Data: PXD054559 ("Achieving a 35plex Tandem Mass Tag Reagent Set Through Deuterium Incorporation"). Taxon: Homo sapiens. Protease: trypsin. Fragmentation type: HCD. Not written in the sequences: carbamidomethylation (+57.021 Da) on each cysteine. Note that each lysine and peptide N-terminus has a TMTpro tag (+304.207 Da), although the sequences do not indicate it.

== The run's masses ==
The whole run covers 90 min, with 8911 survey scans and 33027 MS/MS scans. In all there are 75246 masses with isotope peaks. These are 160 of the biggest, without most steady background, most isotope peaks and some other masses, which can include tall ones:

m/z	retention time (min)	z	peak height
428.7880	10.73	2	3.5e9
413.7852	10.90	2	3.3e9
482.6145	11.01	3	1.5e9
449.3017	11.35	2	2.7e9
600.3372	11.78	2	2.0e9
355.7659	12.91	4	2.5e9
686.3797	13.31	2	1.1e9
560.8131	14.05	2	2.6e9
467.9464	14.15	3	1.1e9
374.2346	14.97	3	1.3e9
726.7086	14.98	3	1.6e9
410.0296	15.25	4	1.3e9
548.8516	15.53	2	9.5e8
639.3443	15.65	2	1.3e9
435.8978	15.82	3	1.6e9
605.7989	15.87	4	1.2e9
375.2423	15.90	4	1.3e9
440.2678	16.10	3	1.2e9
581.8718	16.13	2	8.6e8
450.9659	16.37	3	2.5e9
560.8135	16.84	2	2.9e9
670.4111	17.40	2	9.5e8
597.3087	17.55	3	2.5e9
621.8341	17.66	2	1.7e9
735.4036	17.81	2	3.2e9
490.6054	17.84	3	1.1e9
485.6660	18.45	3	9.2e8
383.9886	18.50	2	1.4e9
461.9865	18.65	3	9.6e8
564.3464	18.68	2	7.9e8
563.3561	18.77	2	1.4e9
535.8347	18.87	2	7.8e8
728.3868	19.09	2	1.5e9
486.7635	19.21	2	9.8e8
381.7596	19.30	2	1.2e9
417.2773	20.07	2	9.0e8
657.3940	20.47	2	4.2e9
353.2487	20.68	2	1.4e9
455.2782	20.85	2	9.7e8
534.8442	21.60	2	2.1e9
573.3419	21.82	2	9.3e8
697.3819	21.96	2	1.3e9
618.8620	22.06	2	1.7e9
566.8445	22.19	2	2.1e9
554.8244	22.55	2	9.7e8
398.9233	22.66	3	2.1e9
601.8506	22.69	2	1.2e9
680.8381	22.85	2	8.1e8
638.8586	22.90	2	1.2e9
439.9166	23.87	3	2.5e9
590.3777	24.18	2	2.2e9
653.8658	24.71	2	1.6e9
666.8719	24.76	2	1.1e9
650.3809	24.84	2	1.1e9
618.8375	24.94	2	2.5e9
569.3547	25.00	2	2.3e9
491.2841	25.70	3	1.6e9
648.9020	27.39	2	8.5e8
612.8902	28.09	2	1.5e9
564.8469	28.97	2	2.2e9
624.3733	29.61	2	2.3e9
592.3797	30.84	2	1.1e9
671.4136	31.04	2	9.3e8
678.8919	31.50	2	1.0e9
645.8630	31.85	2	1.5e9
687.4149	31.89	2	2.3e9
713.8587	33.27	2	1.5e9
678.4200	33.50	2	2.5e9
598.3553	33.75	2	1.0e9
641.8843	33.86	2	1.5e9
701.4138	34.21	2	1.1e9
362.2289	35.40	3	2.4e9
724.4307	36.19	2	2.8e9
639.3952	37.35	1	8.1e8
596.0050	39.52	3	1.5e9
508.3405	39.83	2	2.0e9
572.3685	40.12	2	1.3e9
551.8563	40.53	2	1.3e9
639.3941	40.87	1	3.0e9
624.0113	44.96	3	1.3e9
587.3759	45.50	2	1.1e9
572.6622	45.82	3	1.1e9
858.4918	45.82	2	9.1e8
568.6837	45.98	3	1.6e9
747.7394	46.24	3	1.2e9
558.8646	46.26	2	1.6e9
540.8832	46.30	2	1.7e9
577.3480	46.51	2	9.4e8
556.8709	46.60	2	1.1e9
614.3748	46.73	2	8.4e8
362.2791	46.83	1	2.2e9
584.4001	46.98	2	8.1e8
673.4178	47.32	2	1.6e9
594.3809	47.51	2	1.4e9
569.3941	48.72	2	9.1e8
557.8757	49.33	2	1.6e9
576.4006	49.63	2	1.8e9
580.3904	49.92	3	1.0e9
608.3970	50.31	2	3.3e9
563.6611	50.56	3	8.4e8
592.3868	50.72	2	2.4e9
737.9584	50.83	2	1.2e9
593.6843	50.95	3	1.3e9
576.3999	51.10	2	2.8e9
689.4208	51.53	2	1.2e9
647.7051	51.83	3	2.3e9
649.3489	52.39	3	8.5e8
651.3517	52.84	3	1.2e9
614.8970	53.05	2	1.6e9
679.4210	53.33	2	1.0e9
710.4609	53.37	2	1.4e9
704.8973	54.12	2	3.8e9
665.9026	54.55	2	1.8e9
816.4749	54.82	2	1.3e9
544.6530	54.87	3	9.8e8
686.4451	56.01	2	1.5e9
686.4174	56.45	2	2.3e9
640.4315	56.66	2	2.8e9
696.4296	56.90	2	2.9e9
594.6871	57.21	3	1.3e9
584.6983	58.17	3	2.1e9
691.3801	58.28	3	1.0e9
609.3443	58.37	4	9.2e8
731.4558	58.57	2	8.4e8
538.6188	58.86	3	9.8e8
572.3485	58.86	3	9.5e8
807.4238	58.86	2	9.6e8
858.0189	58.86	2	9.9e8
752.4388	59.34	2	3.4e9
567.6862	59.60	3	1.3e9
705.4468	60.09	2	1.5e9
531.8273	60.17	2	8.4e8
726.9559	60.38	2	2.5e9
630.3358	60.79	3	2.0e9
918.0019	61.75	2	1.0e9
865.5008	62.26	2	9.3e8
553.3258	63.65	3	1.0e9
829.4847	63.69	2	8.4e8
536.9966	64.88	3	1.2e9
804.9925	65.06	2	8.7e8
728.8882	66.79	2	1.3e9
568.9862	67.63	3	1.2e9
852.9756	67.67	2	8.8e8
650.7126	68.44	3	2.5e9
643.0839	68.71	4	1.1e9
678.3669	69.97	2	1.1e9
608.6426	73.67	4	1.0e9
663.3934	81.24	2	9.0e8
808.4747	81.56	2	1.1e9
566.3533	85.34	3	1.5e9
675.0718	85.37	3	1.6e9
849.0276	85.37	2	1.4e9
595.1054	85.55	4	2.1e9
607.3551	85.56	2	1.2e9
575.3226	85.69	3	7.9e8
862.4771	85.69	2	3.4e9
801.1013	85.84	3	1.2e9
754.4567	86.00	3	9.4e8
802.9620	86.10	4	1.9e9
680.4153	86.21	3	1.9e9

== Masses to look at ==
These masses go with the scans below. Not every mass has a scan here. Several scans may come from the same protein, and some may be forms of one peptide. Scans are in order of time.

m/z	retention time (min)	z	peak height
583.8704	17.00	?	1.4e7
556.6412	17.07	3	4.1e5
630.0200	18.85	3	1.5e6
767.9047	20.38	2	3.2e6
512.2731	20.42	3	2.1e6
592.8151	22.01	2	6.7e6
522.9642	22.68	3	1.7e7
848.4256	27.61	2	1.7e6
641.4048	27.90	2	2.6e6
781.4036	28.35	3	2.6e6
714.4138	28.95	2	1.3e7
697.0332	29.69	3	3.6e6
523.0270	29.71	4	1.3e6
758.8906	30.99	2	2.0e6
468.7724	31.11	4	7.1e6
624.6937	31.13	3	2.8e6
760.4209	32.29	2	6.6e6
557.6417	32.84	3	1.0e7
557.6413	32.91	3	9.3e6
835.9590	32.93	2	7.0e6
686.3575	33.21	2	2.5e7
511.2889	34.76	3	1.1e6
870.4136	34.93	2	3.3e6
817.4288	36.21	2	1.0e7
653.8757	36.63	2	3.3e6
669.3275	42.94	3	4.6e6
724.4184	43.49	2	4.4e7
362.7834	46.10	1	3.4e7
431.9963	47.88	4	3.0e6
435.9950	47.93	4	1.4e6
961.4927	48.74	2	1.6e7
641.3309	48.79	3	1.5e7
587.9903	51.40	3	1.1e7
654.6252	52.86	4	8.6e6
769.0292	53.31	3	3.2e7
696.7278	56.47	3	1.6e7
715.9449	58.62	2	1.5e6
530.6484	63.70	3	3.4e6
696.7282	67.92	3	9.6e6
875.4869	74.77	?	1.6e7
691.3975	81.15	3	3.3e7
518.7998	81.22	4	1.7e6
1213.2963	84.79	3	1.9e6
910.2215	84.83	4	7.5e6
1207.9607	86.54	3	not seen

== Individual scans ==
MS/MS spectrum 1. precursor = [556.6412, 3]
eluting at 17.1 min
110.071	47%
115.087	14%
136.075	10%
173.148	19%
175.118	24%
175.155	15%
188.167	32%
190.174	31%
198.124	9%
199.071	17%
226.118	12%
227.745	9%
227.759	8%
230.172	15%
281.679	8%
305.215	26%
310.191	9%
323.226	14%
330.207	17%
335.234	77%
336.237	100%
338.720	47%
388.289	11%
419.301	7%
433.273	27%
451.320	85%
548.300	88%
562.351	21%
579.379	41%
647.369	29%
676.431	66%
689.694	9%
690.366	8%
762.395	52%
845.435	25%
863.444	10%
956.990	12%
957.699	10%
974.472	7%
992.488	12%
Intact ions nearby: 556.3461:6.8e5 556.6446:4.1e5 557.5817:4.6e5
Peptide candidates:
1) QDVDTEPQK	near certain, 99%
Source protein: Zinc finger CCCH domain-containing protein 13 (ZC3H13, Q5T200)
Fragment annotation:
451.320,y1
579.379,y2
676.431,y3
338.720,y3++
433.273,b1
548.300,b2
647.369,b3
762.395,b4
863.444,b5
992.488,b6
562.351,y2-NH3
281.679,y2-NH3++
330.207,y3-NH3++
845.435,b5-H2O
974.472,b6-H2O
198.124,int. PQ-CO
226.118,int. PQ
305.215,intact tag

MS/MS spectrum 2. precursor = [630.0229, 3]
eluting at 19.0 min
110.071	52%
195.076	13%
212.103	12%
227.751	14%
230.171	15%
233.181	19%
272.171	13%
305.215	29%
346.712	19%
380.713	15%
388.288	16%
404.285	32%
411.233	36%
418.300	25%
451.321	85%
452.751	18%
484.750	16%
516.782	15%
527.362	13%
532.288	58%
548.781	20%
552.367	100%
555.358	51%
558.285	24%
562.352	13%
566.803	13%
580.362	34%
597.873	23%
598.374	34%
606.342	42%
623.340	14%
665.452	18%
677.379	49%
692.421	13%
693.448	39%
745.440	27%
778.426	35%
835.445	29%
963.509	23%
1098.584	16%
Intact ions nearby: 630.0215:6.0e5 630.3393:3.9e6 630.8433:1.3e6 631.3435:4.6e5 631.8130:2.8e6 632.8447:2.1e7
Peptide candidates:
1) IHHEM[Oxidation]QVLEK	near certain, 99%
Source protein: Mediator of RNA polymerase II transcription subunit 4 (MED4, Q9NPJ6)
Fragment annotation:
451.321,y1
580.362,y2
693.448,y3
418.300,b1
555.358,b2
692.421,b3
346.712,b3++
411.233,b4++
484.750,b5++
548.781,b6++
562.352,y2-H2O
527.362,a2
110.071,imm H
305.215,intact tag

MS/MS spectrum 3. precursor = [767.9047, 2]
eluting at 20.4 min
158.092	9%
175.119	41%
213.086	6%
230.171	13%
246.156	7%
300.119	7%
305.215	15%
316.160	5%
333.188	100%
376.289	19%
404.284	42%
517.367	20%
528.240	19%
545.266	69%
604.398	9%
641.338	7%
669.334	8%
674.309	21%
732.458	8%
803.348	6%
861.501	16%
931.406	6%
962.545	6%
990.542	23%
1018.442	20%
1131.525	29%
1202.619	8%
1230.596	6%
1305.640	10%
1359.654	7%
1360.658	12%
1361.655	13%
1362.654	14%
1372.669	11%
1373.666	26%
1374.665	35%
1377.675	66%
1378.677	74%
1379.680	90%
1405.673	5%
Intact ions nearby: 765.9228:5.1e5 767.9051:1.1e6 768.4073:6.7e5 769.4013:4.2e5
Peptide candidates:
1) VLSQEEPDSAR	near certain, 99%
Source protein: Monocarboxylate transporter 10 (SLC16A10, Q8TF71)
Fragment annotation:
175.119,y1
246.156,y2
333.188,y3
545.266,y5
674.309,y6
803.348,y7
931.406,y8
1018.442,y9
1131.525,y10
404.284,b1
517.367,b2
604.398,b3
732.458,b4
861.501,b5
990.542,b6
1202.619,b8
158.092,y1-NH3
316.160,y3-NH3
528.240,y5-NH3
376.289,a1
962.545,a6
213.086,int. PD
300.119,int. PDS
305.215,intact tag

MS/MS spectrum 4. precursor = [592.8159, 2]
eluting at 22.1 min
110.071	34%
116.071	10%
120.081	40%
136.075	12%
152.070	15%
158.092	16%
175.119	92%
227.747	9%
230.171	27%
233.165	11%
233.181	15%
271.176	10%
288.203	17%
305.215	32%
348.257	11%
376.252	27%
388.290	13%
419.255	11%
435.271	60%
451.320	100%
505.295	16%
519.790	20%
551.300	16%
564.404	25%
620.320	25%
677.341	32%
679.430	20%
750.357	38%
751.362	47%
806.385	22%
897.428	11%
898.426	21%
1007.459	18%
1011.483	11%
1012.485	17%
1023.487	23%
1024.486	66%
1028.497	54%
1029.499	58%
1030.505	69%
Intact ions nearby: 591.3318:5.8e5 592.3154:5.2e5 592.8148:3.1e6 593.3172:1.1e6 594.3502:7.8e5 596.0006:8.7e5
Peptide candidates:
1) NSEDFIR	very likely, 95%
Source protein: TBC domain-containing protein kinase-like protein (TBCK, Q8TEA7)
Fragment annotation:
175.119,y1
288.203,y2
435.271,y3
419.255,b1
750.357,b4
897.428,b5
158.092,y1-NH3
271.176,y2-NH3
120.081,imm F
305.215,intact tag

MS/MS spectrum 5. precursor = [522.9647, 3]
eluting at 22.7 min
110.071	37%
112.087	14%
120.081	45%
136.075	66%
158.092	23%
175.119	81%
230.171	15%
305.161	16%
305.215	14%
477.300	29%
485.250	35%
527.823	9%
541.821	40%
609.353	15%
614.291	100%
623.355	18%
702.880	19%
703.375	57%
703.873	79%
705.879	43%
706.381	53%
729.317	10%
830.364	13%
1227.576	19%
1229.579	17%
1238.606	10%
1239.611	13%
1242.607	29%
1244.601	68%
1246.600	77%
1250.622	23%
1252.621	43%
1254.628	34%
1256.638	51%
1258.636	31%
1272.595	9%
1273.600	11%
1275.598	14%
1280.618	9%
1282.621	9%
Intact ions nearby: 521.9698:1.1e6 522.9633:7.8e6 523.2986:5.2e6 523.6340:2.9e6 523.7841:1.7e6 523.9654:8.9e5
Peptide candidates:
1) KTDEYFR	near certain, 99%
Source protein: TBC1 domain family member 15 (TBC1D15, Q8TC07) (or a close relative)
Fragment annotation:
175.119,y1
485.250,y3
614.291,y4
729.317,y5
830.364,y6
477.300,b3++
541.821,b4++
623.355,b5++
158.092,y1-NH3
305.161,y2-NH3
112.087,imm R-NH3
120.081,imm F
136.075,imm Y
305.215,intact tag

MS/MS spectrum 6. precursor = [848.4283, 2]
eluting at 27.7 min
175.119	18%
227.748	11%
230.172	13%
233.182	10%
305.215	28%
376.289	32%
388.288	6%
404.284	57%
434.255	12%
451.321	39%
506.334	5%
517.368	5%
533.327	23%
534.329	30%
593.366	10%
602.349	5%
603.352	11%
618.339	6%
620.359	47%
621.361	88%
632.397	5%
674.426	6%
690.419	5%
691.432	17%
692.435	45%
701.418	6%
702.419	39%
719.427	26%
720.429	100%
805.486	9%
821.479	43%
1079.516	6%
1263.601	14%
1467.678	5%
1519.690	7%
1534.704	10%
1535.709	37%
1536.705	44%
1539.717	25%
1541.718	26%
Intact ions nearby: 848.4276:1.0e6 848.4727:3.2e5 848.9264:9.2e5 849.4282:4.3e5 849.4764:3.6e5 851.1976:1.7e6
Peptide candidates:
1) EMQQQELAQMR	very likely, 90%
Source protein: Transcription initiation factor TFIID subunit 4 (TAF4, O00268)
Fragment annotation:
175.119,y1
618.339,y5
434.255,b1
305.215,intact tag

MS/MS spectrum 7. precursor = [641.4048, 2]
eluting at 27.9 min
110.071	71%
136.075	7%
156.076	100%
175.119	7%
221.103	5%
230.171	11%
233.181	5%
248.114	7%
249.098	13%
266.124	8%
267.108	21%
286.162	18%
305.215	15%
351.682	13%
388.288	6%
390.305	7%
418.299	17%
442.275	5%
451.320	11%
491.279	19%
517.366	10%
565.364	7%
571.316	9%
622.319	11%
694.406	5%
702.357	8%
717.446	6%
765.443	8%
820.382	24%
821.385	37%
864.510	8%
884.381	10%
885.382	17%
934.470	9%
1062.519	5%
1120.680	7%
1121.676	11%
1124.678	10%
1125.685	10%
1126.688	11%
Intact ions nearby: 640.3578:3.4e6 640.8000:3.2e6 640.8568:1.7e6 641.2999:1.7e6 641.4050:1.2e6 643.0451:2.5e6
Peptide candidates:
1) IVAGEGK	toss-up, 45%
2) IVAEGGK	long shot, 5%
3) other	toss-up, 50%
The order of two neighbouring residues is in doubt.
Source protein: Calpain-11 (CAPN11, Q9UMQ6), if the peptide is right
Fragment annotation (top candidate):
451.320,y1
694.406,y4
765.443,y5
864.510,y6
418.299,b1
517.366,b2
390.305,a1
305.215,intact tag

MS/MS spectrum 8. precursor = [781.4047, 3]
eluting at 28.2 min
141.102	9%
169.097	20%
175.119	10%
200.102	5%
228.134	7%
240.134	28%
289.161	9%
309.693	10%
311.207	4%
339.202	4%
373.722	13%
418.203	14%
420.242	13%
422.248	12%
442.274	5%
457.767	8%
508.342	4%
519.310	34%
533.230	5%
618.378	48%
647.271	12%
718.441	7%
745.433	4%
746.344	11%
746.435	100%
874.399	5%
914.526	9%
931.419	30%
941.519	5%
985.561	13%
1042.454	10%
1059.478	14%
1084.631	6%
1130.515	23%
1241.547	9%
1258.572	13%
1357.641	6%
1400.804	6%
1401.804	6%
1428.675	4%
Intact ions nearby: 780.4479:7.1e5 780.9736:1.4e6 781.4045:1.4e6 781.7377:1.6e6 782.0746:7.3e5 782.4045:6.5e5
Peptide candidates:
1) DVVQPAAVQAQGQVNDENR	near certain, 99%
Source protein: Protein LSM14 homolog B (LSM14B, Q9BX40)
Fragment annotation:
175.119,y1
289.161,y2
418.203,y3
533.230,y4
647.271,y5
746.344,y6
874.399,y7
931.419,y8
1059.478,y9
1130.515,y10
1258.572,y11
1357.641,y12
1428.675,y13
420.242,b1
519.310,b2
618.378,b3
746.435,b4
914.526,b6
985.561,b7
1084.631,b8
1042.454,y9-NH3
1241.547,y11-NH3
718.441,a4
141.102,int. PA-CO
169.097,int. PA
200.102,int. QA
228.134,int. VQ
240.134,int. PAA
339.202,int. PAAV

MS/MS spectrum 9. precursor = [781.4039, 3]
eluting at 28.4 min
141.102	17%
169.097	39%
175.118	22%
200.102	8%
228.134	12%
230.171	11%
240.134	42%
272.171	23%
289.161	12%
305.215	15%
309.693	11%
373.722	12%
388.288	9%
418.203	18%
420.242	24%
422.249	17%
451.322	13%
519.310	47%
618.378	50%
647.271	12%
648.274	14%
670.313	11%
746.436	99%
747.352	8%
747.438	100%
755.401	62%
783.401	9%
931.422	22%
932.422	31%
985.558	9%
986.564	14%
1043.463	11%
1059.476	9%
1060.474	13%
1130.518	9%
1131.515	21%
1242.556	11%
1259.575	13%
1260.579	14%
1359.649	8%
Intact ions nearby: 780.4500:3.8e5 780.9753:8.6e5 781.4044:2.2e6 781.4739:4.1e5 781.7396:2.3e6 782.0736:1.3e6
Same precursor as scan 8 and at about the same time. The peaks in common include that scan's b7, y1, y2, y3, y5, y8, y9 and y10.
Peptide candidates:
1) DVVQPAAVQAQGQVNDENR	near certain, 99%
Source protein: Protein LSM14 homolog B (LSM14B, Q9BX40)
Fragment annotation:
175.118,y1
289.161,y2
418.203,y3
647.271,y5
931.422,y8
1059.476,y9
1130.518,y10
420.242,b1
519.310,b2
618.378,b3
746.436,b4
985.558,b7
670.313,y12-H2O++
240.134,int. PAA
305.215,intact tag

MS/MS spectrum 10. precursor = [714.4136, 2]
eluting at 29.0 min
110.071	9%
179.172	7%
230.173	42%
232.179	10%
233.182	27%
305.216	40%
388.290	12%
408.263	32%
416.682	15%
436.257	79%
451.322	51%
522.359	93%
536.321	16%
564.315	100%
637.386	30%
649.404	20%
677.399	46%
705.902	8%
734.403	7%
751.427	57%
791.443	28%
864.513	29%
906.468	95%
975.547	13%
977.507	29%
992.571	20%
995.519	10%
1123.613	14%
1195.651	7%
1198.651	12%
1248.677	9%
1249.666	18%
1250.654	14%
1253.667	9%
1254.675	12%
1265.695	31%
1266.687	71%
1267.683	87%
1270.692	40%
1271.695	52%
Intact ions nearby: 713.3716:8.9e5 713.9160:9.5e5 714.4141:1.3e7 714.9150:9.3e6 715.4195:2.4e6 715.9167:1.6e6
Peptide candidates:
1) MQINDAK	near certain, 99%
Source protein: U3 small nucleolar ribonucleoprotein protein MPP10 (MPHOSPH10, O00566)
Fragment annotation:
451.322,y1
522.359,y2
637.386,y3
751.427,y4
864.513,y5
992.571,y6
436.257,b1
564.315,b2
677.399,b3
791.443,b4
906.468,b5
977.507,b6
734.403,y4-NH3
975.547,y6-NH3
408.263,a1
536.321,a2
649.404,a3
705.902,precursor-NH3++
305.216,intact tag

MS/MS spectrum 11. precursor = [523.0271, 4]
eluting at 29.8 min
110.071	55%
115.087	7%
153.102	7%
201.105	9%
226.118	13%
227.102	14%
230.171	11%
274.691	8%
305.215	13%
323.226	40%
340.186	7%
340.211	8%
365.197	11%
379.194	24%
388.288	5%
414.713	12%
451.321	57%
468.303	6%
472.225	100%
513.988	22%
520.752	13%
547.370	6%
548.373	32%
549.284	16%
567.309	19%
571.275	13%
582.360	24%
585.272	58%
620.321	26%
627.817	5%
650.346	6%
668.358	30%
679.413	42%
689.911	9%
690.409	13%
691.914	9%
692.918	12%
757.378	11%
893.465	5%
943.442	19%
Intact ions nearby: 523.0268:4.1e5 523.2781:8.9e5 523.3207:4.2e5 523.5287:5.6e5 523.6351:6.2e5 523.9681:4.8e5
Peptide candidates:
1) EDAHADPEIQPMK	near certain, 99%
Source protein: Neuronal cell adhesion molecule (NRCAM, Q92823)
Fragment annotation:
451.321,y1
582.360,y2
679.413,y3
340.211,y3++
549.284,b2
620.321,b3
757.378,b4
379.194,b4++
414.713,b5++
943.442,b6
472.225,b6++
520.752,b7++
585.272,b8++
226.118,int. QP
227.102,int. PE
340.186,int. PEI
110.071,imm H
305.215,intact tag

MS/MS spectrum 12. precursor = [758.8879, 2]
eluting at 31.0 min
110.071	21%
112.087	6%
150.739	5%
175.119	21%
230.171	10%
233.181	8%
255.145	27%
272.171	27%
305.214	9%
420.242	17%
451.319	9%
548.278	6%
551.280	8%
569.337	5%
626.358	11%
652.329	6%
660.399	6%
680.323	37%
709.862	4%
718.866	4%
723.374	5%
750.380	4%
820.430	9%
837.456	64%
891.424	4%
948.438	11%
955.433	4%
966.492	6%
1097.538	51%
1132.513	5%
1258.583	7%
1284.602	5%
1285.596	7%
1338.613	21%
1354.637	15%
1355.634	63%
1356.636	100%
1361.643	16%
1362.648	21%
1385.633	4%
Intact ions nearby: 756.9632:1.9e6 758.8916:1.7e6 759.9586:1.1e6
Peptide candidates:
1) DMEPNGPSLPR	near certain, 99%
Source protein: Oxysterol-binding protein-related protein 5 (OSBPL5, Q9H0X9)
Fragment annotation:
175.119,y1
272.171,y2
569.337,y5
626.358,y6
837.456,y8
966.492,y9
1097.538,y10
420.242,b1
551.280,b2
680.323,b3
891.424,b5
948.438,b6
1132.513,b8
255.145,y2-NH3
723.374,y7-NH3
820.430,y8-NH3
652.329,a3
750.380,precursor-NH3++
112.087,imm R-NH3
305.214,intact tag

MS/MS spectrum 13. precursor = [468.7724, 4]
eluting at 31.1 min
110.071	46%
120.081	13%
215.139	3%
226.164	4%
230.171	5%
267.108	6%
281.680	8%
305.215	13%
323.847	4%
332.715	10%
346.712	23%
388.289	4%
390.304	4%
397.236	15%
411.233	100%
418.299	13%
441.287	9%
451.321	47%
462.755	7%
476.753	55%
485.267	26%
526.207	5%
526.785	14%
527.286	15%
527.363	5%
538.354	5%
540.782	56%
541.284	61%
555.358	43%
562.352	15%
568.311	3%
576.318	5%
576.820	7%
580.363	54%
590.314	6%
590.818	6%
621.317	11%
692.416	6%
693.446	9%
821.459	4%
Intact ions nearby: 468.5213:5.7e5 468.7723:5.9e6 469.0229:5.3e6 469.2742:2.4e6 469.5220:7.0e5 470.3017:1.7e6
Relative to scan 2, the neutral mass is about 15.99 Da lighter. Shared peaks include that scan's b1, b2, b3, b3++, b4++, y1, y2 and y3. Moved by the same mass, divided by the ion's charge: that scan's b5++ to 476.753, b6++ to 540.782.
Peptide candidates:
1) IHHEMQVLEK	near certain, 99%
Source protein: Mediator of RNA polymerase II transcription subunit 4 (MED4, Q9NPJ6)
Fragment annotation:
451.321,y1
226.164,y1++
580.363,y2
693.446,y3
418.299,b1
555.358,b2
692.416,b3
346.712,b3++
821.459,b4
411.233,b4++
476.753,b5++
540.782,b6++
590.314,b7++
562.352,y2-H2O
281.680,y2-H2O++
390.304,a1
527.363,a2
267.108,int. HE
526.207,int. HEMQ
110.071,imm H
305.215,intact tag
541.284,b6++ 13C
590.818,b7++ 13C

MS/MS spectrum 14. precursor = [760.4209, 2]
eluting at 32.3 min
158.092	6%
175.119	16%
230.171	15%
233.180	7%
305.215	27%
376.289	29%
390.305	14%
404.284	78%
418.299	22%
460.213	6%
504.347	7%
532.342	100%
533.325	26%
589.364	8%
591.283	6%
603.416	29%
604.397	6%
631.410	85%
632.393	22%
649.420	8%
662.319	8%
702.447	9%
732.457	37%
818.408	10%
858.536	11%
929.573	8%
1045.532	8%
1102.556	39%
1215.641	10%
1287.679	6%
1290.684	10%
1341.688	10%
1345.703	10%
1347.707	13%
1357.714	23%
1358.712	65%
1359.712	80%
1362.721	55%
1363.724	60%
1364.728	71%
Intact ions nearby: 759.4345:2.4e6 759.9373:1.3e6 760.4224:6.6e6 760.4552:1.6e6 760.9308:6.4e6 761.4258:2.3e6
Peptide candidates:
1) LGGGLGVAGGNSTR	very likely, 90%
Source protein: Mediator of RNA polymerase II transcription subunit 4 (MED4, Q9NPJ6)
Fragment annotation:
175.119,y1
591.283,y6
662.319,y7
818.408,y9
1045.532,y12
1102.556,y13
418.299,b1
532.342,b3
589.364,b4
702.447,b5
858.536,b7
929.573,b8
158.092,y1-NH3
460.213,y4-NH3
390.305,a1
504.347,a3
305.215,intact tag

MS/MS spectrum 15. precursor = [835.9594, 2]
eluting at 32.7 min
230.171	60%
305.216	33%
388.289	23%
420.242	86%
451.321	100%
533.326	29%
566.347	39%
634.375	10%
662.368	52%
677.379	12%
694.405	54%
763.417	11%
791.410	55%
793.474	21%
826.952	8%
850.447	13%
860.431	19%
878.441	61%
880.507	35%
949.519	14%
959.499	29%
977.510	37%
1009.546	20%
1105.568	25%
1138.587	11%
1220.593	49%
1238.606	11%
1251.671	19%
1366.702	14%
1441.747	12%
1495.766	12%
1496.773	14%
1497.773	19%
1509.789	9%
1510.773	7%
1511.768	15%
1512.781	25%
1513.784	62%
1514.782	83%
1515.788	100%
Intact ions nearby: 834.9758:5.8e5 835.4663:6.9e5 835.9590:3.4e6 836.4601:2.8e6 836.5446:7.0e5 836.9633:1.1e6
Peptide candidates:
1) DLEESVQDK	near certain, 99%
Source protein: DNA-binding protein SATB1 (SATB1, Q01826)
Fragment annotation:
451.321,y1
566.347,y2
694.405,y3
793.474,y4
880.507,y5
1009.546,y6
1138.587,y7
1251.671,y8
420.242,b1
533.326,b2
662.368,b3
791.410,b4
878.441,b5
977.510,b6
1105.568,b7
1220.593,b8
677.379,y3-NH3
860.431,b5-H2O
959.499,b6-H2O
634.375,a3
763.417,a4
850.447,a5
949.519,a6
826.952,precursor-H2O++
305.216,intact tag

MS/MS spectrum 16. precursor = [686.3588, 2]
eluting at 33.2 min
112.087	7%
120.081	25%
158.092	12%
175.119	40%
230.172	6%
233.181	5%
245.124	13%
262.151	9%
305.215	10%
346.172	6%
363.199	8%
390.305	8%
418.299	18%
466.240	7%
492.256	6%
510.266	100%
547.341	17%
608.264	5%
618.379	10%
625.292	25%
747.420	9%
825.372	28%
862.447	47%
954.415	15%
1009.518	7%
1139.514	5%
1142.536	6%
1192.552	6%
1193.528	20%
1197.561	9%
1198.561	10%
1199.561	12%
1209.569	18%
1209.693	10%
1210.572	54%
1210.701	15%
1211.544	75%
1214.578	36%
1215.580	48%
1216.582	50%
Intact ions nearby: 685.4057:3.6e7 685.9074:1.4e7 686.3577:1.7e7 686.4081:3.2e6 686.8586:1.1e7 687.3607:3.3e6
Peptide candidates:
1) IEAEDFTSR	near certain, 99%
Source protein: Transcription initiation factor TFIID subunit 4 (TAF4, O00268)
Fragment annotation:
175.119,y1
262.151,y2
363.199,y3
510.266,y4
625.292,y5
825.372,y7
954.415,y8
418.299,b1
547.341,b2
618.379,b3
747.420,b4
862.447,b5
1009.518,b6
158.092,y1-NH3
245.124,y2-NH3
346.172,y3-NH3
492.256,y4-H2O
608.264,y5-NH3
390.305,a1
112.087,imm R-NH3
120.081,imm F
305.215,intact tag

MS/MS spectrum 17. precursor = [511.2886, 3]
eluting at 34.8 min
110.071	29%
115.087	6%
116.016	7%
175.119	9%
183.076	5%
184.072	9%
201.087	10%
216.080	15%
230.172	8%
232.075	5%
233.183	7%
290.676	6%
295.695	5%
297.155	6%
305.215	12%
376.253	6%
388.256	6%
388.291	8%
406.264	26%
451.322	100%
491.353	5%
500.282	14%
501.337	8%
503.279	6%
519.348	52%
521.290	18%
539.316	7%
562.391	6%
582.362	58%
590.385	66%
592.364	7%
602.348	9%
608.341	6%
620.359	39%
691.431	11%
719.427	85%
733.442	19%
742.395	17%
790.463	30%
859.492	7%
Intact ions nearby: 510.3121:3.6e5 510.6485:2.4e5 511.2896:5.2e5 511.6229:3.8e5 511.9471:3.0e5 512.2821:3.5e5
Peptide candidates:
1) TLAEACMK	near certain, 99%
Source protein: Desmocollin-2 (DSC2, Q02487)
Fragment annotation:
451.322,y1
582.362,y2
742.395,y3
406.264,b1
519.348,b2
590.385,b3
719.427,b4
790.463,b5
501.337,b2-H2O
491.353,a2
562.391,a3
691.431,a4
183.076,int. AE-H2O
201.087,int. AE
232.075,int. AC
305.215,intact tag

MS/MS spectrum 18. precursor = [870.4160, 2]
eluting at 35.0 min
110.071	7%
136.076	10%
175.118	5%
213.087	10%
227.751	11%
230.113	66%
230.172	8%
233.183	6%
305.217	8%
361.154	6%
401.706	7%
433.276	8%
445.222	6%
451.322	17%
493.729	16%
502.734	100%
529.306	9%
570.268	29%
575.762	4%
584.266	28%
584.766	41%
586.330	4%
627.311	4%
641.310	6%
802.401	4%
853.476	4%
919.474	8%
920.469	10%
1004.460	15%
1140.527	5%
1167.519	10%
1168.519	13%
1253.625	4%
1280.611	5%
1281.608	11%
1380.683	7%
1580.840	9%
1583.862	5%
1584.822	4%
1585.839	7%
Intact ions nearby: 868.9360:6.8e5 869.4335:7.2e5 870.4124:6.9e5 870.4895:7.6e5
Peptide candidates:
1) SHGSESDYIVMPN	near certain, 99%
Source protein: Scavenger receptor class B member 1 (SCARB1, Q8WTV0)
Fragment annotation:
230.113,y2
361.154,y3
529.306,b2
586.330,b3
802.401,b5
445.222,b6++
1004.460,b7
502.734,b7++
1167.519,b8
584.266,b8++
1280.611,b9
213.087,y2-NH3
493.729,b7-H2O++
110.071,imm H
136.076,imm Y
305.217,intact tag
584.766,b8++ 13C
1168.519,b8 13C

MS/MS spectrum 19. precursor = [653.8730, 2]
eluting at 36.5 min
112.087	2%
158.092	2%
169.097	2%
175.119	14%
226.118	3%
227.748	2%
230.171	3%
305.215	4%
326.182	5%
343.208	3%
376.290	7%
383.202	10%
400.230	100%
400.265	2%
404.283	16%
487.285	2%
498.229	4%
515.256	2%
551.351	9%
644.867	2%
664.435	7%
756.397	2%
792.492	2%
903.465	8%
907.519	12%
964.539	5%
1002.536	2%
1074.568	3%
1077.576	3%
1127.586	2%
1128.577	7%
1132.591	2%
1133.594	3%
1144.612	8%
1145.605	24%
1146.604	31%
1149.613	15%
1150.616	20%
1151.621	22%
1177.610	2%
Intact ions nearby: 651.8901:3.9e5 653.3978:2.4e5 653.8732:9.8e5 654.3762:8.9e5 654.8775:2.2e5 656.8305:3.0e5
Peptide candidates:
1) VFLQDGPAR	near certain, 99%
Source protein: Anaphase-promoting complex subunit 2 (ANAPC2, Q9UJX6)
Fragment annotation:
175.119,y1
343.208,y3
400.230,y4
515.256,y5
756.397,y7
903.465,y8
404.283,b1
551.351,b2
664.435,b3
792.492,b4
907.519,b5
964.539,b6
158.092,y1-NH3
326.182,y3-NH3
383.202,y4-NH3
498.229,y5-NH3
376.290,a1
644.867,precursor-H2O++
169.097,int. PA
226.118,int. GPA
112.087,imm R-NH3
305.215,intact tag

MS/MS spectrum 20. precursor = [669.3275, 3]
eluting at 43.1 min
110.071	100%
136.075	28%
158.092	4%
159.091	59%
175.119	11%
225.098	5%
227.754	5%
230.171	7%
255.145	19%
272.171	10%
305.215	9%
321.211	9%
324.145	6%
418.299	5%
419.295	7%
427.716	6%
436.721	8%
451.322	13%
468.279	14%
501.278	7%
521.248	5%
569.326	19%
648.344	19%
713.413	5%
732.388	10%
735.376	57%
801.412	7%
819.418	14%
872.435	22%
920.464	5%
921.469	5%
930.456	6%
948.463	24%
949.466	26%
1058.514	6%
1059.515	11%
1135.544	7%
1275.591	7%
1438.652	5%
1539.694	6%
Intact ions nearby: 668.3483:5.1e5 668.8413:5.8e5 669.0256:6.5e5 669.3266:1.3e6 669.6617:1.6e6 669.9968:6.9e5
Peptide candidates:
1) YTYSEWHSFTQPR	near certain, 99%
Source protein: Desmocollin-2 (DSC2, Q02487) (or a close relative)
Fragment annotation:
175.119,y1
272.171,y2
501.278,y4
648.344,y5
735.376,y6
872.435,y7
436.721,y7++
1058.514,y8
468.279,b1
569.326,b2
732.388,b3
819.418,b4
948.463,b5
158.092,y1-NH3
255.145,y2-NH3
427.716,y7-H2O++
521.248,y8-NH3++
801.412,b4-H2O
930.456,b5-H2O
920.464,a5
225.098,int. HS
324.145,int. WH
110.071,imm H
136.075,imm Y
159.091,imm W
305.215,intact tag
921.469,a5 13C
949.466,b5 13C

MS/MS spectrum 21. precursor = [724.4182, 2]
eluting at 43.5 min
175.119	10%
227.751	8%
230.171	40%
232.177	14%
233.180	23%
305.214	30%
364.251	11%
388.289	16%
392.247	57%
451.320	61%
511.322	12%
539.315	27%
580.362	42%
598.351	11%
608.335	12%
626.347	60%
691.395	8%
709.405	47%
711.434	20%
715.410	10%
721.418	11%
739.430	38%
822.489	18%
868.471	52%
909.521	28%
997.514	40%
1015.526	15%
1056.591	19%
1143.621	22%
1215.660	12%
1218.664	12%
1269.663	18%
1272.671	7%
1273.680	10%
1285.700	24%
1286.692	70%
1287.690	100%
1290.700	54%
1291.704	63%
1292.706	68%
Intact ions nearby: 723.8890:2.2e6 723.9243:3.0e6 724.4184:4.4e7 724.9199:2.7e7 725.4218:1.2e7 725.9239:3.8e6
Peptide candidates:
1) SFSLEEK	near certain, 99%
Source protein: PIN2/TERF1-interacting telomerase inhibitor 1 (PINX1, Q96BK5)
Fragment annotation:
451.320,y1
580.362,y2
709.405,y3
822.489,y4
909.521,y5
1056.591,y6
392.247,b1
539.315,b2
626.347,b3
739.430,b4
868.471,b5
997.514,b6
691.395,y3-H2O
608.335,b3-H2O
721.418,b4-H2O
364.251,a1
511.322,a2
598.351,a3
711.434,a4
715.410,precursor-H2O++
305.214,intact tag

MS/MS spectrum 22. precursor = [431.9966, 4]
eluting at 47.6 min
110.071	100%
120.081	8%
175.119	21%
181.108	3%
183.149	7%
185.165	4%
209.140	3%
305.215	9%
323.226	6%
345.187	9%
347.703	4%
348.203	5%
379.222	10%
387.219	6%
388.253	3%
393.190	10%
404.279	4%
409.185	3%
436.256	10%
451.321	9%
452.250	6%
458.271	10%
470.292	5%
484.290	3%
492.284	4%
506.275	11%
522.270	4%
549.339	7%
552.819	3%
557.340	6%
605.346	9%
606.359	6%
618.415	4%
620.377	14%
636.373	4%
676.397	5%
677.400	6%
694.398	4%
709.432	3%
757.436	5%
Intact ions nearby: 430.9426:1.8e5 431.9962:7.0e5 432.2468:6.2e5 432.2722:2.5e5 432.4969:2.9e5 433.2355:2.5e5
Peptide candidates:
1) MLAHPLHVISM[Oxidation]R	near certain, 98%
Source protein: Mitochondrial carrier homolog 1 (MTCH1, Q9NZJ7)
Fragment annotation:
175.119,y1
409.185,y3
522.270,y4
436.256,b1
549.339,b2
620.377,b3
757.436,b4
379.222,b4++
484.290,b6++
552.819,b7++
345.187,y3-CH4SO
458.271,y4-CH4SO
557.340,y5-CH4SO
694.398,y6-CH4SO
348.203,int. HPL
110.071,imm H
305.215,intact tag

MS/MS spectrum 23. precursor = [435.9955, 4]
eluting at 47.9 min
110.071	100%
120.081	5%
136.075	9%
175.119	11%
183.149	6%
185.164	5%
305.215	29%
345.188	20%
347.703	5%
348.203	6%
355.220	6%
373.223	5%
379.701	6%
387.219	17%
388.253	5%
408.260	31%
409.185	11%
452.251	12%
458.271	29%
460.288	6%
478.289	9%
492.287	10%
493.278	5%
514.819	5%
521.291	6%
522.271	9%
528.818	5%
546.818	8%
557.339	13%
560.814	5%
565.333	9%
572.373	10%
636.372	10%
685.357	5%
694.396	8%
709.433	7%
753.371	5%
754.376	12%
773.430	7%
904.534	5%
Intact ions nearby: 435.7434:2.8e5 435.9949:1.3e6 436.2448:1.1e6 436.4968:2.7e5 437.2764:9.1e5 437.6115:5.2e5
Relative to scan 22, the neutral mass is about 16.00 Da heavier. Shared peaks include scan 22's y1, y3 and y4. Shifted by that mass, divided by the ion's charge: scan 22's b1 to 452.251, b2 to 565.333, b3 to 636.372, b4 to 773.430, b4++ to 387.219.
Peptide candidates:
1) M[Oxidation]LAHPLHVISM[Oxidation]R	near certain, 99%
Source protein: Mitochondrial carrier homolog 1 (MTCH1, Q9NZJ7)
Fragment annotation:
175.119,y1
409.185,y3
522.271,y4
379.701,y6++
452.251,b1
565.333,b2
636.372,b3
773.430,b4
387.219,b4++
492.287,b6++
560.814,b7++
345.188,y3-CH4SO
458.271,y4-CH4SO
557.339,y5-CH4SO
694.396,y6-CH4SO
347.703,y6-CH4SO++
904.534,y8-CH4SO
572.373,b3-CH4SO
709.433,b4-CH4SO
348.203,int. HPL
110.071,imm H
305.215,intact tag

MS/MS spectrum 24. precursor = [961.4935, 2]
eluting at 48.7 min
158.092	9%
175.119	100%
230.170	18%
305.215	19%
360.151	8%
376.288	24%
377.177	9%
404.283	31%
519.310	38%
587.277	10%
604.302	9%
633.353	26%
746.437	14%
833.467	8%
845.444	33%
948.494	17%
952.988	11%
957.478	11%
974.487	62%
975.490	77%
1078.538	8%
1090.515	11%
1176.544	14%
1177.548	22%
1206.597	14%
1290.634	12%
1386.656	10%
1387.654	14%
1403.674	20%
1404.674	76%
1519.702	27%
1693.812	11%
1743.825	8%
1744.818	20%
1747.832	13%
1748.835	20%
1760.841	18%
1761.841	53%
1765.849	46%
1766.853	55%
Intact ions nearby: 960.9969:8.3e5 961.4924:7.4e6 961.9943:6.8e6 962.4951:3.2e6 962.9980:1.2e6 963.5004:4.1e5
Peptide candidates:
1) VDNLSDEGALNISDR	near certain, 99%
Source protein: Protein transport protein Sec24A (SEC24A, O95486)
Fragment annotation:
175.119,y1
377.177,y3
604.302,y5
845.444,y8
974.487,y9
1176.544,y11
1403.674,y13
404.283,b1
519.310,b2
633.353,b3
746.437,b4
833.467,b5
948.494,b6
158.092,y1-NH3
360.151,y3-NH3
587.277,y5-NH3
1386.656,y13-NH3
376.288,a1
952.988,precursor-NH3++
305.215,intact tag
1387.654,y13-NH3 13C

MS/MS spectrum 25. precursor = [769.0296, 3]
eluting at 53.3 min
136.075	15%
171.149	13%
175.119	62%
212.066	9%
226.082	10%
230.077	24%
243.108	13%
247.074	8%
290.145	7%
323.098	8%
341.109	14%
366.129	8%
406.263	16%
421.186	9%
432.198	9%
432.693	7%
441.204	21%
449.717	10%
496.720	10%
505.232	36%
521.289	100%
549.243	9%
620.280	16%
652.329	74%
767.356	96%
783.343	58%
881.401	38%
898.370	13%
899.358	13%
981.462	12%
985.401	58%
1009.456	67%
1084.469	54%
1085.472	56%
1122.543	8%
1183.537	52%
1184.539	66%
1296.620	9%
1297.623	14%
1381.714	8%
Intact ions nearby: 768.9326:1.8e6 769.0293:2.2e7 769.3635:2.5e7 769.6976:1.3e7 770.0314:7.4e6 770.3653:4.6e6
Peptide candidates:
1) TDMDNQIVVSDYAQMDR	near certain, 99%
Source protein: T-complex protein 1 subunit delta (CCT4, P50991)
Fragment annotation:
175.119,y1
290.145,y2
421.186,y3
549.243,y4
620.280,y5
783.343,y6
898.370,y7
985.401,y8
1084.469,y9
1183.537,y10
1296.620,y11
406.263,b1
521.289,b2
652.329,b3
767.356,b4
881.401,b5
1009.456,b6
1122.543,b7
981.462,a6
230.077,int. DN
243.108,int. NQ
247.074,int. DM
366.129,int. SDY
136.075,imm Y
1085.472,y9 13C
1184.539,y10 13C
1297.623,y11 13C

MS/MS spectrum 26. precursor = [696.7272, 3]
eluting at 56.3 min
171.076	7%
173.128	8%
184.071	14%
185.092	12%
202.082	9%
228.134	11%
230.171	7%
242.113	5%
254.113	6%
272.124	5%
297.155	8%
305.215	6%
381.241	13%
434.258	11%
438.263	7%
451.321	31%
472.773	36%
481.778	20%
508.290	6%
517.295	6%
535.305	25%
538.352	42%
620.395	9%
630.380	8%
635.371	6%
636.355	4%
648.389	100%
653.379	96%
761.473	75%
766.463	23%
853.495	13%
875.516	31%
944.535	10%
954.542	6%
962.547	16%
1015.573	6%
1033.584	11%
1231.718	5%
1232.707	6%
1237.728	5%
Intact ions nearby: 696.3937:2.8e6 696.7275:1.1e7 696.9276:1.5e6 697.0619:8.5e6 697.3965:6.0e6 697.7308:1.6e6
Peptide candidates:
1) ETLLNSATTSLN[Deamidated]SK	near certain, 99%
Source protein: T-complex protein 1 subunit delta (CCT4, P50991)
Fragment annotation:
451.321,y1
538.352,y2
653.379,y3
766.463,y4
853.495,y5
954.542,y6
434.258,b1
535.305,b2
648.389,b3
761.473,b4
875.516,b5
962.547,b6
1033.584,b7
635.371,y3-H2O
636.355,y3-NH3
517.295,b2-H2O
630.380,b3-H2O
944.535,b6-H2O
1015.573,b7-H2O
620.395,a3
184.071,int. NS-H2O
202.082,int. NS
228.134,int. LN
305.215,intact tag

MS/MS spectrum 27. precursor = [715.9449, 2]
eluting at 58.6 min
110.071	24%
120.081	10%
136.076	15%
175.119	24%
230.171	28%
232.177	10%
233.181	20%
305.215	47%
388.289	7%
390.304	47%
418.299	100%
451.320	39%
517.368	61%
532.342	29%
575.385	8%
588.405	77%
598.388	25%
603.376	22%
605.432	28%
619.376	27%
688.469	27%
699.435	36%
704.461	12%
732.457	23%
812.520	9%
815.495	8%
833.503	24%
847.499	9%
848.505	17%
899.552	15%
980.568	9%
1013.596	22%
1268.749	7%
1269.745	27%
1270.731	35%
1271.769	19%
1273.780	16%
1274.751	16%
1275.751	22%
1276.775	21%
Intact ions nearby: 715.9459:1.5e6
Peptide candidates:
1) INSLTFK	near certain, 99%
Source protein: Dedicator of cytokinesis protein 6 (DOCK6, Q96HP0)
Fragment annotation:
451.320,y1
598.388,y2
699.435,y3
812.520,y4
899.552,y5
1013.596,y6
418.299,b1
532.342,b2
619.376,b3
732.457,b4
833.503,b5
980.568,b6
815.495,b5-H2O
390.304,a1
704.461,a4
120.081,imm F
305.215,intact tag

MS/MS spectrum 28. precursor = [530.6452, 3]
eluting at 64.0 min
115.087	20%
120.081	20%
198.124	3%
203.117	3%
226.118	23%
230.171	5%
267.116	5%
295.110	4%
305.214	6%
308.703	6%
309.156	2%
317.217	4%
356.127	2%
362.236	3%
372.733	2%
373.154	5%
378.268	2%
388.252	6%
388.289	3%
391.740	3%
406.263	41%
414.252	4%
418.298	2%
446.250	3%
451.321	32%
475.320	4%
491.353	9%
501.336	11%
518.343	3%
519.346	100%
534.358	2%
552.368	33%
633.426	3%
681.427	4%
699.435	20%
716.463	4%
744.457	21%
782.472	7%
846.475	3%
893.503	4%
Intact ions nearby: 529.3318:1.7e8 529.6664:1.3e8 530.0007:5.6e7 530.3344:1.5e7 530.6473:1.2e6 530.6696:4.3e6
Peptide candidates:
1) TLPQM[Oxidation]FTK	near certain, 99%
Source protein: Protein transport protein Sec24A (SEC24A, O95486)
Fragment annotation:
451.321,y1
552.368,y2
699.435,y3
846.475,y4
406.263,b1
519.346,b2
744.457,b4
534.358,y2-H2O
681.427,y3-H2O
782.472,y4-CH4SO
501.336,b2-H2O
378.268,a1
491.353,a2
716.463,a4
198.124,int. PQ-CO
226.118,int. PQ
267.116,int. M[Oxidation]F-CO
295.110,int. M[Oxidation]F
373.154,int. PQM[Oxidation]
120.081,imm F
305.214,intact tag

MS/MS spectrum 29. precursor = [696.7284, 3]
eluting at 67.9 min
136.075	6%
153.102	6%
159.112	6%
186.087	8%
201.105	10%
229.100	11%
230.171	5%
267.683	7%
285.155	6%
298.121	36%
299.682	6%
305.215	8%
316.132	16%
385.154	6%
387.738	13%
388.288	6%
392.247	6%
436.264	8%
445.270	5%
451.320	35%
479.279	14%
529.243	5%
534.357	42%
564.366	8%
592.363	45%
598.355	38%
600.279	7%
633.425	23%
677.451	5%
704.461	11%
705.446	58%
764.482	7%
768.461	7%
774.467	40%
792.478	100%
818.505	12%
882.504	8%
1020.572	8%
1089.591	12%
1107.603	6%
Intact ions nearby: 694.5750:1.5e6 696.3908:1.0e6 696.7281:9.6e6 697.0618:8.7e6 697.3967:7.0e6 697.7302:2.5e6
Peptide candidates:
1) SSLLSPMSVNAVM[Oxidation]K	near certain, 99%
Source protein: T-complex protein 1 subunit delta (CCT4, P50991)
Fragment annotation:
451.320,y1
598.355,y2
299.682,y2++
768.461,y4
882.504,y5
392.247,b1
479.279,b2
592.363,b3
705.446,b4
792.478,b5
1020.572,b7
1107.603,b8
534.357,y2-CH4SO
267.683,y2-CH4SO++
633.425,y3-CH4SO
704.461,y4-CH4SO
818.505,y5-CH4SO
774.467,b5-H2O
1089.591,b8-H2O
564.366,a3
677.451,a4
764.482,a5
186.087,int. NA
201.105,int. PM-CO
229.100,int. PM
285.155,int. VNA
298.121,int. SPM-H2O
316.132,int. SPM
529.243,int. PMSVN
600.279,int. PMSVNA
305.215,intact tag

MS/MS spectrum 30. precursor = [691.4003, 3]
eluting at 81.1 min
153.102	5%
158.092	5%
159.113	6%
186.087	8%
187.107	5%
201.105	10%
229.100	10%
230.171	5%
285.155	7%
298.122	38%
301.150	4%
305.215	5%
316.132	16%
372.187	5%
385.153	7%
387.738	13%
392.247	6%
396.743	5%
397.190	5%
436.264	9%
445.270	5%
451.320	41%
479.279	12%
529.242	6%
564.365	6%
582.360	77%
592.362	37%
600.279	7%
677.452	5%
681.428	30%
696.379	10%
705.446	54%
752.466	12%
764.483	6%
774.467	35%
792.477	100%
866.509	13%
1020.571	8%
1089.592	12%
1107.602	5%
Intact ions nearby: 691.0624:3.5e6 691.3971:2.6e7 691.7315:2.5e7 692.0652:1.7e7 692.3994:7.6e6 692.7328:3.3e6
Against scan 29, the neutral mass is about 15.98 Da lighter. Recurring here: scan 29's b1, b2, b3, b4, b5, b7, b8 and y1. Shifted by that mass: scan 29's y2 to 582.360, y4 to 752.466, y5 to 866.509.
Peptide candidates:
1) SSLLSPMSVNAVMK	very likely, 90%
Source protein: T-complex protein 1 subunit delta (CCT4, P50991)
Fragment annotation:
451.320,y1
582.360,y2
681.428,y3
752.466,y4
866.509,y5
392.247,b1
479.279,b2
592.362,b3
705.446,b4
792.477,b5
1020.571,b7
1107.602,b8
774.467,b5-H2O
1089.592,b8-H2O
564.365,a3
677.452,a4
764.483,a5
158.092,int. NA-CO
159.113,int. SV-CO
186.087,int. NA
187.107,int. SV
201.105,int. PM-CO
229.100,int. PM
285.155,int. VNA
298.122,int. SPM-H2O
301.150,int. SVN
316.132,int. SPM
372.187,int. SVNA
529.242,int. PMSVN
600.279,int. PMSVNA
305.215,intact tag

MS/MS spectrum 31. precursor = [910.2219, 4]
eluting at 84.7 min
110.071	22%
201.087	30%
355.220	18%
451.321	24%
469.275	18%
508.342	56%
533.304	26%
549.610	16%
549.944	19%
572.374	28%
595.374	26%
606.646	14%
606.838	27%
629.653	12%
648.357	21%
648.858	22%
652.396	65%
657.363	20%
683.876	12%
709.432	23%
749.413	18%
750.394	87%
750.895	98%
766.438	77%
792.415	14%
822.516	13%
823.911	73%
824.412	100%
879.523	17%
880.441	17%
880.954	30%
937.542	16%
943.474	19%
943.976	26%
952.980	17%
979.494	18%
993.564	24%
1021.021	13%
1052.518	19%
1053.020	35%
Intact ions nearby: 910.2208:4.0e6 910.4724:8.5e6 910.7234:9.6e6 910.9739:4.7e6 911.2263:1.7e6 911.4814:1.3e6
Peptide candidates:
1) PVAHIDQFTADM[Oxidation]LGSAELAEEVNLNGSGK	near certain, 99%
Source protein: T-complex protein 1 subunit delta (CCT4, P50991)
Fragment annotation:
451.321,y1
508.342,y2
595.374,y3
652.396,y4
766.438,y5
879.523,y6
993.564,y7
572.374,b3
709.432,b4
355.220,b4++
822.516,b5
937.542,b6
469.275,b6++
533.304,b7++
606.838,b8++
657.363,b9++
750.394,b11++
823.911,b12++
1052.518,b17++
749.413,y5-NH3
648.357,b9-H2O++
683.876,b10-H2O++
943.474,b15-H2O++
943.976,b15-NH3++
979.494,b16-NH3++
201.087,int. AE
110.071,imm H
648.858,b9-H2O++ 13C
750.895,b11++ 13C
824.412,b12++ 13C
1053.020,b17++ 13C

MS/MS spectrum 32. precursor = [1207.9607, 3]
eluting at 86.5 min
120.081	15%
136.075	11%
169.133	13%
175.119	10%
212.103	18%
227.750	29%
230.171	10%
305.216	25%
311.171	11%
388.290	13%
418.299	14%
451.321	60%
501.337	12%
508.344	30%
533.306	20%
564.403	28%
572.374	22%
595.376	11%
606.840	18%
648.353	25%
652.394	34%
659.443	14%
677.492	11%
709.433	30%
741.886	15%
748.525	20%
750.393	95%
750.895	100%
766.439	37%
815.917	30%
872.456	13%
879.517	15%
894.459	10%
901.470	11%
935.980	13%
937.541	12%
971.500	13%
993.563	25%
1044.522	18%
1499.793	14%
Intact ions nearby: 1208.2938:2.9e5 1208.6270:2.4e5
Compared with scan 31, this peptide measures about 16.00 Da lighter. Shared peaks include that scan's b11++, y1, y2, y3, y4, y5, y6 and y7. Moved by the same mass, divided by the ion's charge: that scan's b12++ to 815.917, b17++ to 1044.522.
Peptide candidates:
1) PVAHIDQFTADMLGSAELAEEVNLNGSGK	near certain, 99%
Source protein: T-complex protein 1 subunit delta (CCT4, P50991)
Fragment annotation:
451.321,y1
508.344,y2
595.376,y3
652.394,y4
766.439,y5
879.517,y6
993.563,y7
501.337,b2
572.374,b3
709.433,b4
937.541,b6
533.306,b7++
606.840,b8++
1499.793,b11
750.393,b11++
815.917,b12++
872.456,b13++
1044.522,b17++
648.353,b9-H2O++
741.886,b11-NH3++
935.980,b15-NH3++
971.500,b16-NH3++
120.081,imm F
305.216,intact tag
750.895,b11++ 13C

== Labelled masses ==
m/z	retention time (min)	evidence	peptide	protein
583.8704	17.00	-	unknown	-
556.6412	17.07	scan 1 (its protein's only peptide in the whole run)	QDVDTEPQK	ZC3H13 (rests on one peptide)
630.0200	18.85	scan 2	IHHEM[Oxidation]QVLEK	MED4
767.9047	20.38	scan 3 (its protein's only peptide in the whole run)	VLSQEEPDSAR	SLC16A10 (rests on one peptide)
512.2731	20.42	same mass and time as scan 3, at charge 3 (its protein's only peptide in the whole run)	VLSQEEPDSAR	SLC16A10 (rests on one peptide)
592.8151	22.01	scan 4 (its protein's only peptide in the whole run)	NSEDFIR	TBCK (rests on one peptide)
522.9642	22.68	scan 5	KTDEYFR	TBC1D15 (or a close relative)
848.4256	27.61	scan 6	EMQQQELAQMR	TAF4
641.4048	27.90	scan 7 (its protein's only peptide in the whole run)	IVAGEGK (only a guess)	CAPN11, if the peptide is right (rests on one peptide)
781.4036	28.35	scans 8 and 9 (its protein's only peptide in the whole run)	DVVQPAAVQAQGQVNDENR	LSM14B (rests on one peptide)
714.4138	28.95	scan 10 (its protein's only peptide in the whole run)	MQINDAK	MPHOSPH10 (rests on one peptide)
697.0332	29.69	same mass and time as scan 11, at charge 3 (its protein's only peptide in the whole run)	EDAHADPEIQPMK	NRCAM (rests on one peptide)
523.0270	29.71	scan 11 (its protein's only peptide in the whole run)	EDAHADPEIQPMK	NRCAM (rests on one peptide)
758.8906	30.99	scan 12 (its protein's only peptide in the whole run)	DMEPNGPSLPR	OSBPL5 (rests on one peptide)
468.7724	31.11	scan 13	IHHEMQVLEK	MED4
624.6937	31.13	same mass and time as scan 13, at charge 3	IHHEMQVLEK	MED4
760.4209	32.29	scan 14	LGGGLGVAGGNSTR	MED4
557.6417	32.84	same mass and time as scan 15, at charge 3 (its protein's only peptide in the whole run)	DLEESVQDK	SATB1 (rests on one peptide)
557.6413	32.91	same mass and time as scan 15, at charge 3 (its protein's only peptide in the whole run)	DLEESVQDK	SATB1 (rests on one peptide)
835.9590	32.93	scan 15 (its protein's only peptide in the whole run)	DLEESVQDK	SATB1 (rests on one peptide)
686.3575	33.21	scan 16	IEAEDFTSR	TAF4
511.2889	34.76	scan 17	TLAEACMK	DSC2
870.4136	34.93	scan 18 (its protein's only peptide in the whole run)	SHGSESDYIVMPN	SCARB1 (rests on one peptide)
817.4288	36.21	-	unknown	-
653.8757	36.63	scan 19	VFLQDGPAR	ANAPC2
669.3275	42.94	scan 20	YTYSEWHSFTQPR	DSC2 (or a close relative)
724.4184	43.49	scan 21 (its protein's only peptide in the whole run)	SFSLEEK	PINX1 (rests on one peptide)
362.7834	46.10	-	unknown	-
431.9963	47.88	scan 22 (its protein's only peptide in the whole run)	MLAHPLHVISM[Oxidation]R	MTCH1 (rests on one peptide)
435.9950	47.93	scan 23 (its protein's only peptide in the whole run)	M[Oxidation]LAHPLHVISM[Oxidation]R	MTCH1 (rests on one peptide)
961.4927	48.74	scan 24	VDNLSDEGALNISDR	SEC24A
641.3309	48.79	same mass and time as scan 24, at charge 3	VDNLSDEGALNISDR	SEC24A
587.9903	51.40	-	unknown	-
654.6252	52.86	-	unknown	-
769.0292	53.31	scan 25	TDMDNQIVVSDYAQMDR	CCT4
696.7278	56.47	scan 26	ETLLNSATTSLN[Deamidated]SK	CCT4
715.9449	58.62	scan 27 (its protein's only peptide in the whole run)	INSLTFK	DOCK6 (rests on one peptide)
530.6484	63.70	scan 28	TLPQM[Oxidation]FTK	SEC24A
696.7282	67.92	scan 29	SSLLSPMSVNAVM[Oxidation]K	CCT4
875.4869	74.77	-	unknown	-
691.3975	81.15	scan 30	SSLLSPMSVNAVMK	CCT4
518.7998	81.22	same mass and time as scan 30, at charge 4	SSLLSPMSVNAVMK	CCT4
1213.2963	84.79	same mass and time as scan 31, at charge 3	PVAHIDQFTADM[Oxidation]LGSAELAEEVNLNGSGK	CCT4
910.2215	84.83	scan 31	PVAHIDQFTADM[Oxidation]LGSAELAEEVNLNGSGK	CCT4
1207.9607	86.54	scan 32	PVAHIDQFTADMLGSAELAEEVNLNGSGK	CCT4

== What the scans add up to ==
- Scans 2, 13 and 14: 2 peptides of Mediator of RNA polymerase II transcription subunit 4 (MED4, Q9NPJ6). These scans cover residues 14-27 and 89-98 of its 270 residues.
- Scans 6 and 16: 2 peptides of Transcription initiation factor TFIID subunit 4 (TAF4, O00268). These scans cover residues 632-640 and 990-1000 of its 1085 residues.
- Scans 17 and 20: 2 peptides of Desmocollin-2 (DSC2, Q02487). These scans cover residues 821-833 and 893-900 of its 901 residues. 1 of the peptides could also come from a close relative.
- Scans 24 and 28: 2 peptides of Protein transport protein Sec24A (SEC24A, O95486). These scans cover residues 601-608 and 949-963 of its 1093 residues.
- Scans 25, 26, 29, 30, 31 and 32: 4 peptides of T-complex protein 1 subunit delta (CCT4, P50991). These scans cover residues 161-174, 180-193, 258-274 and 344-372 of its 539 residues.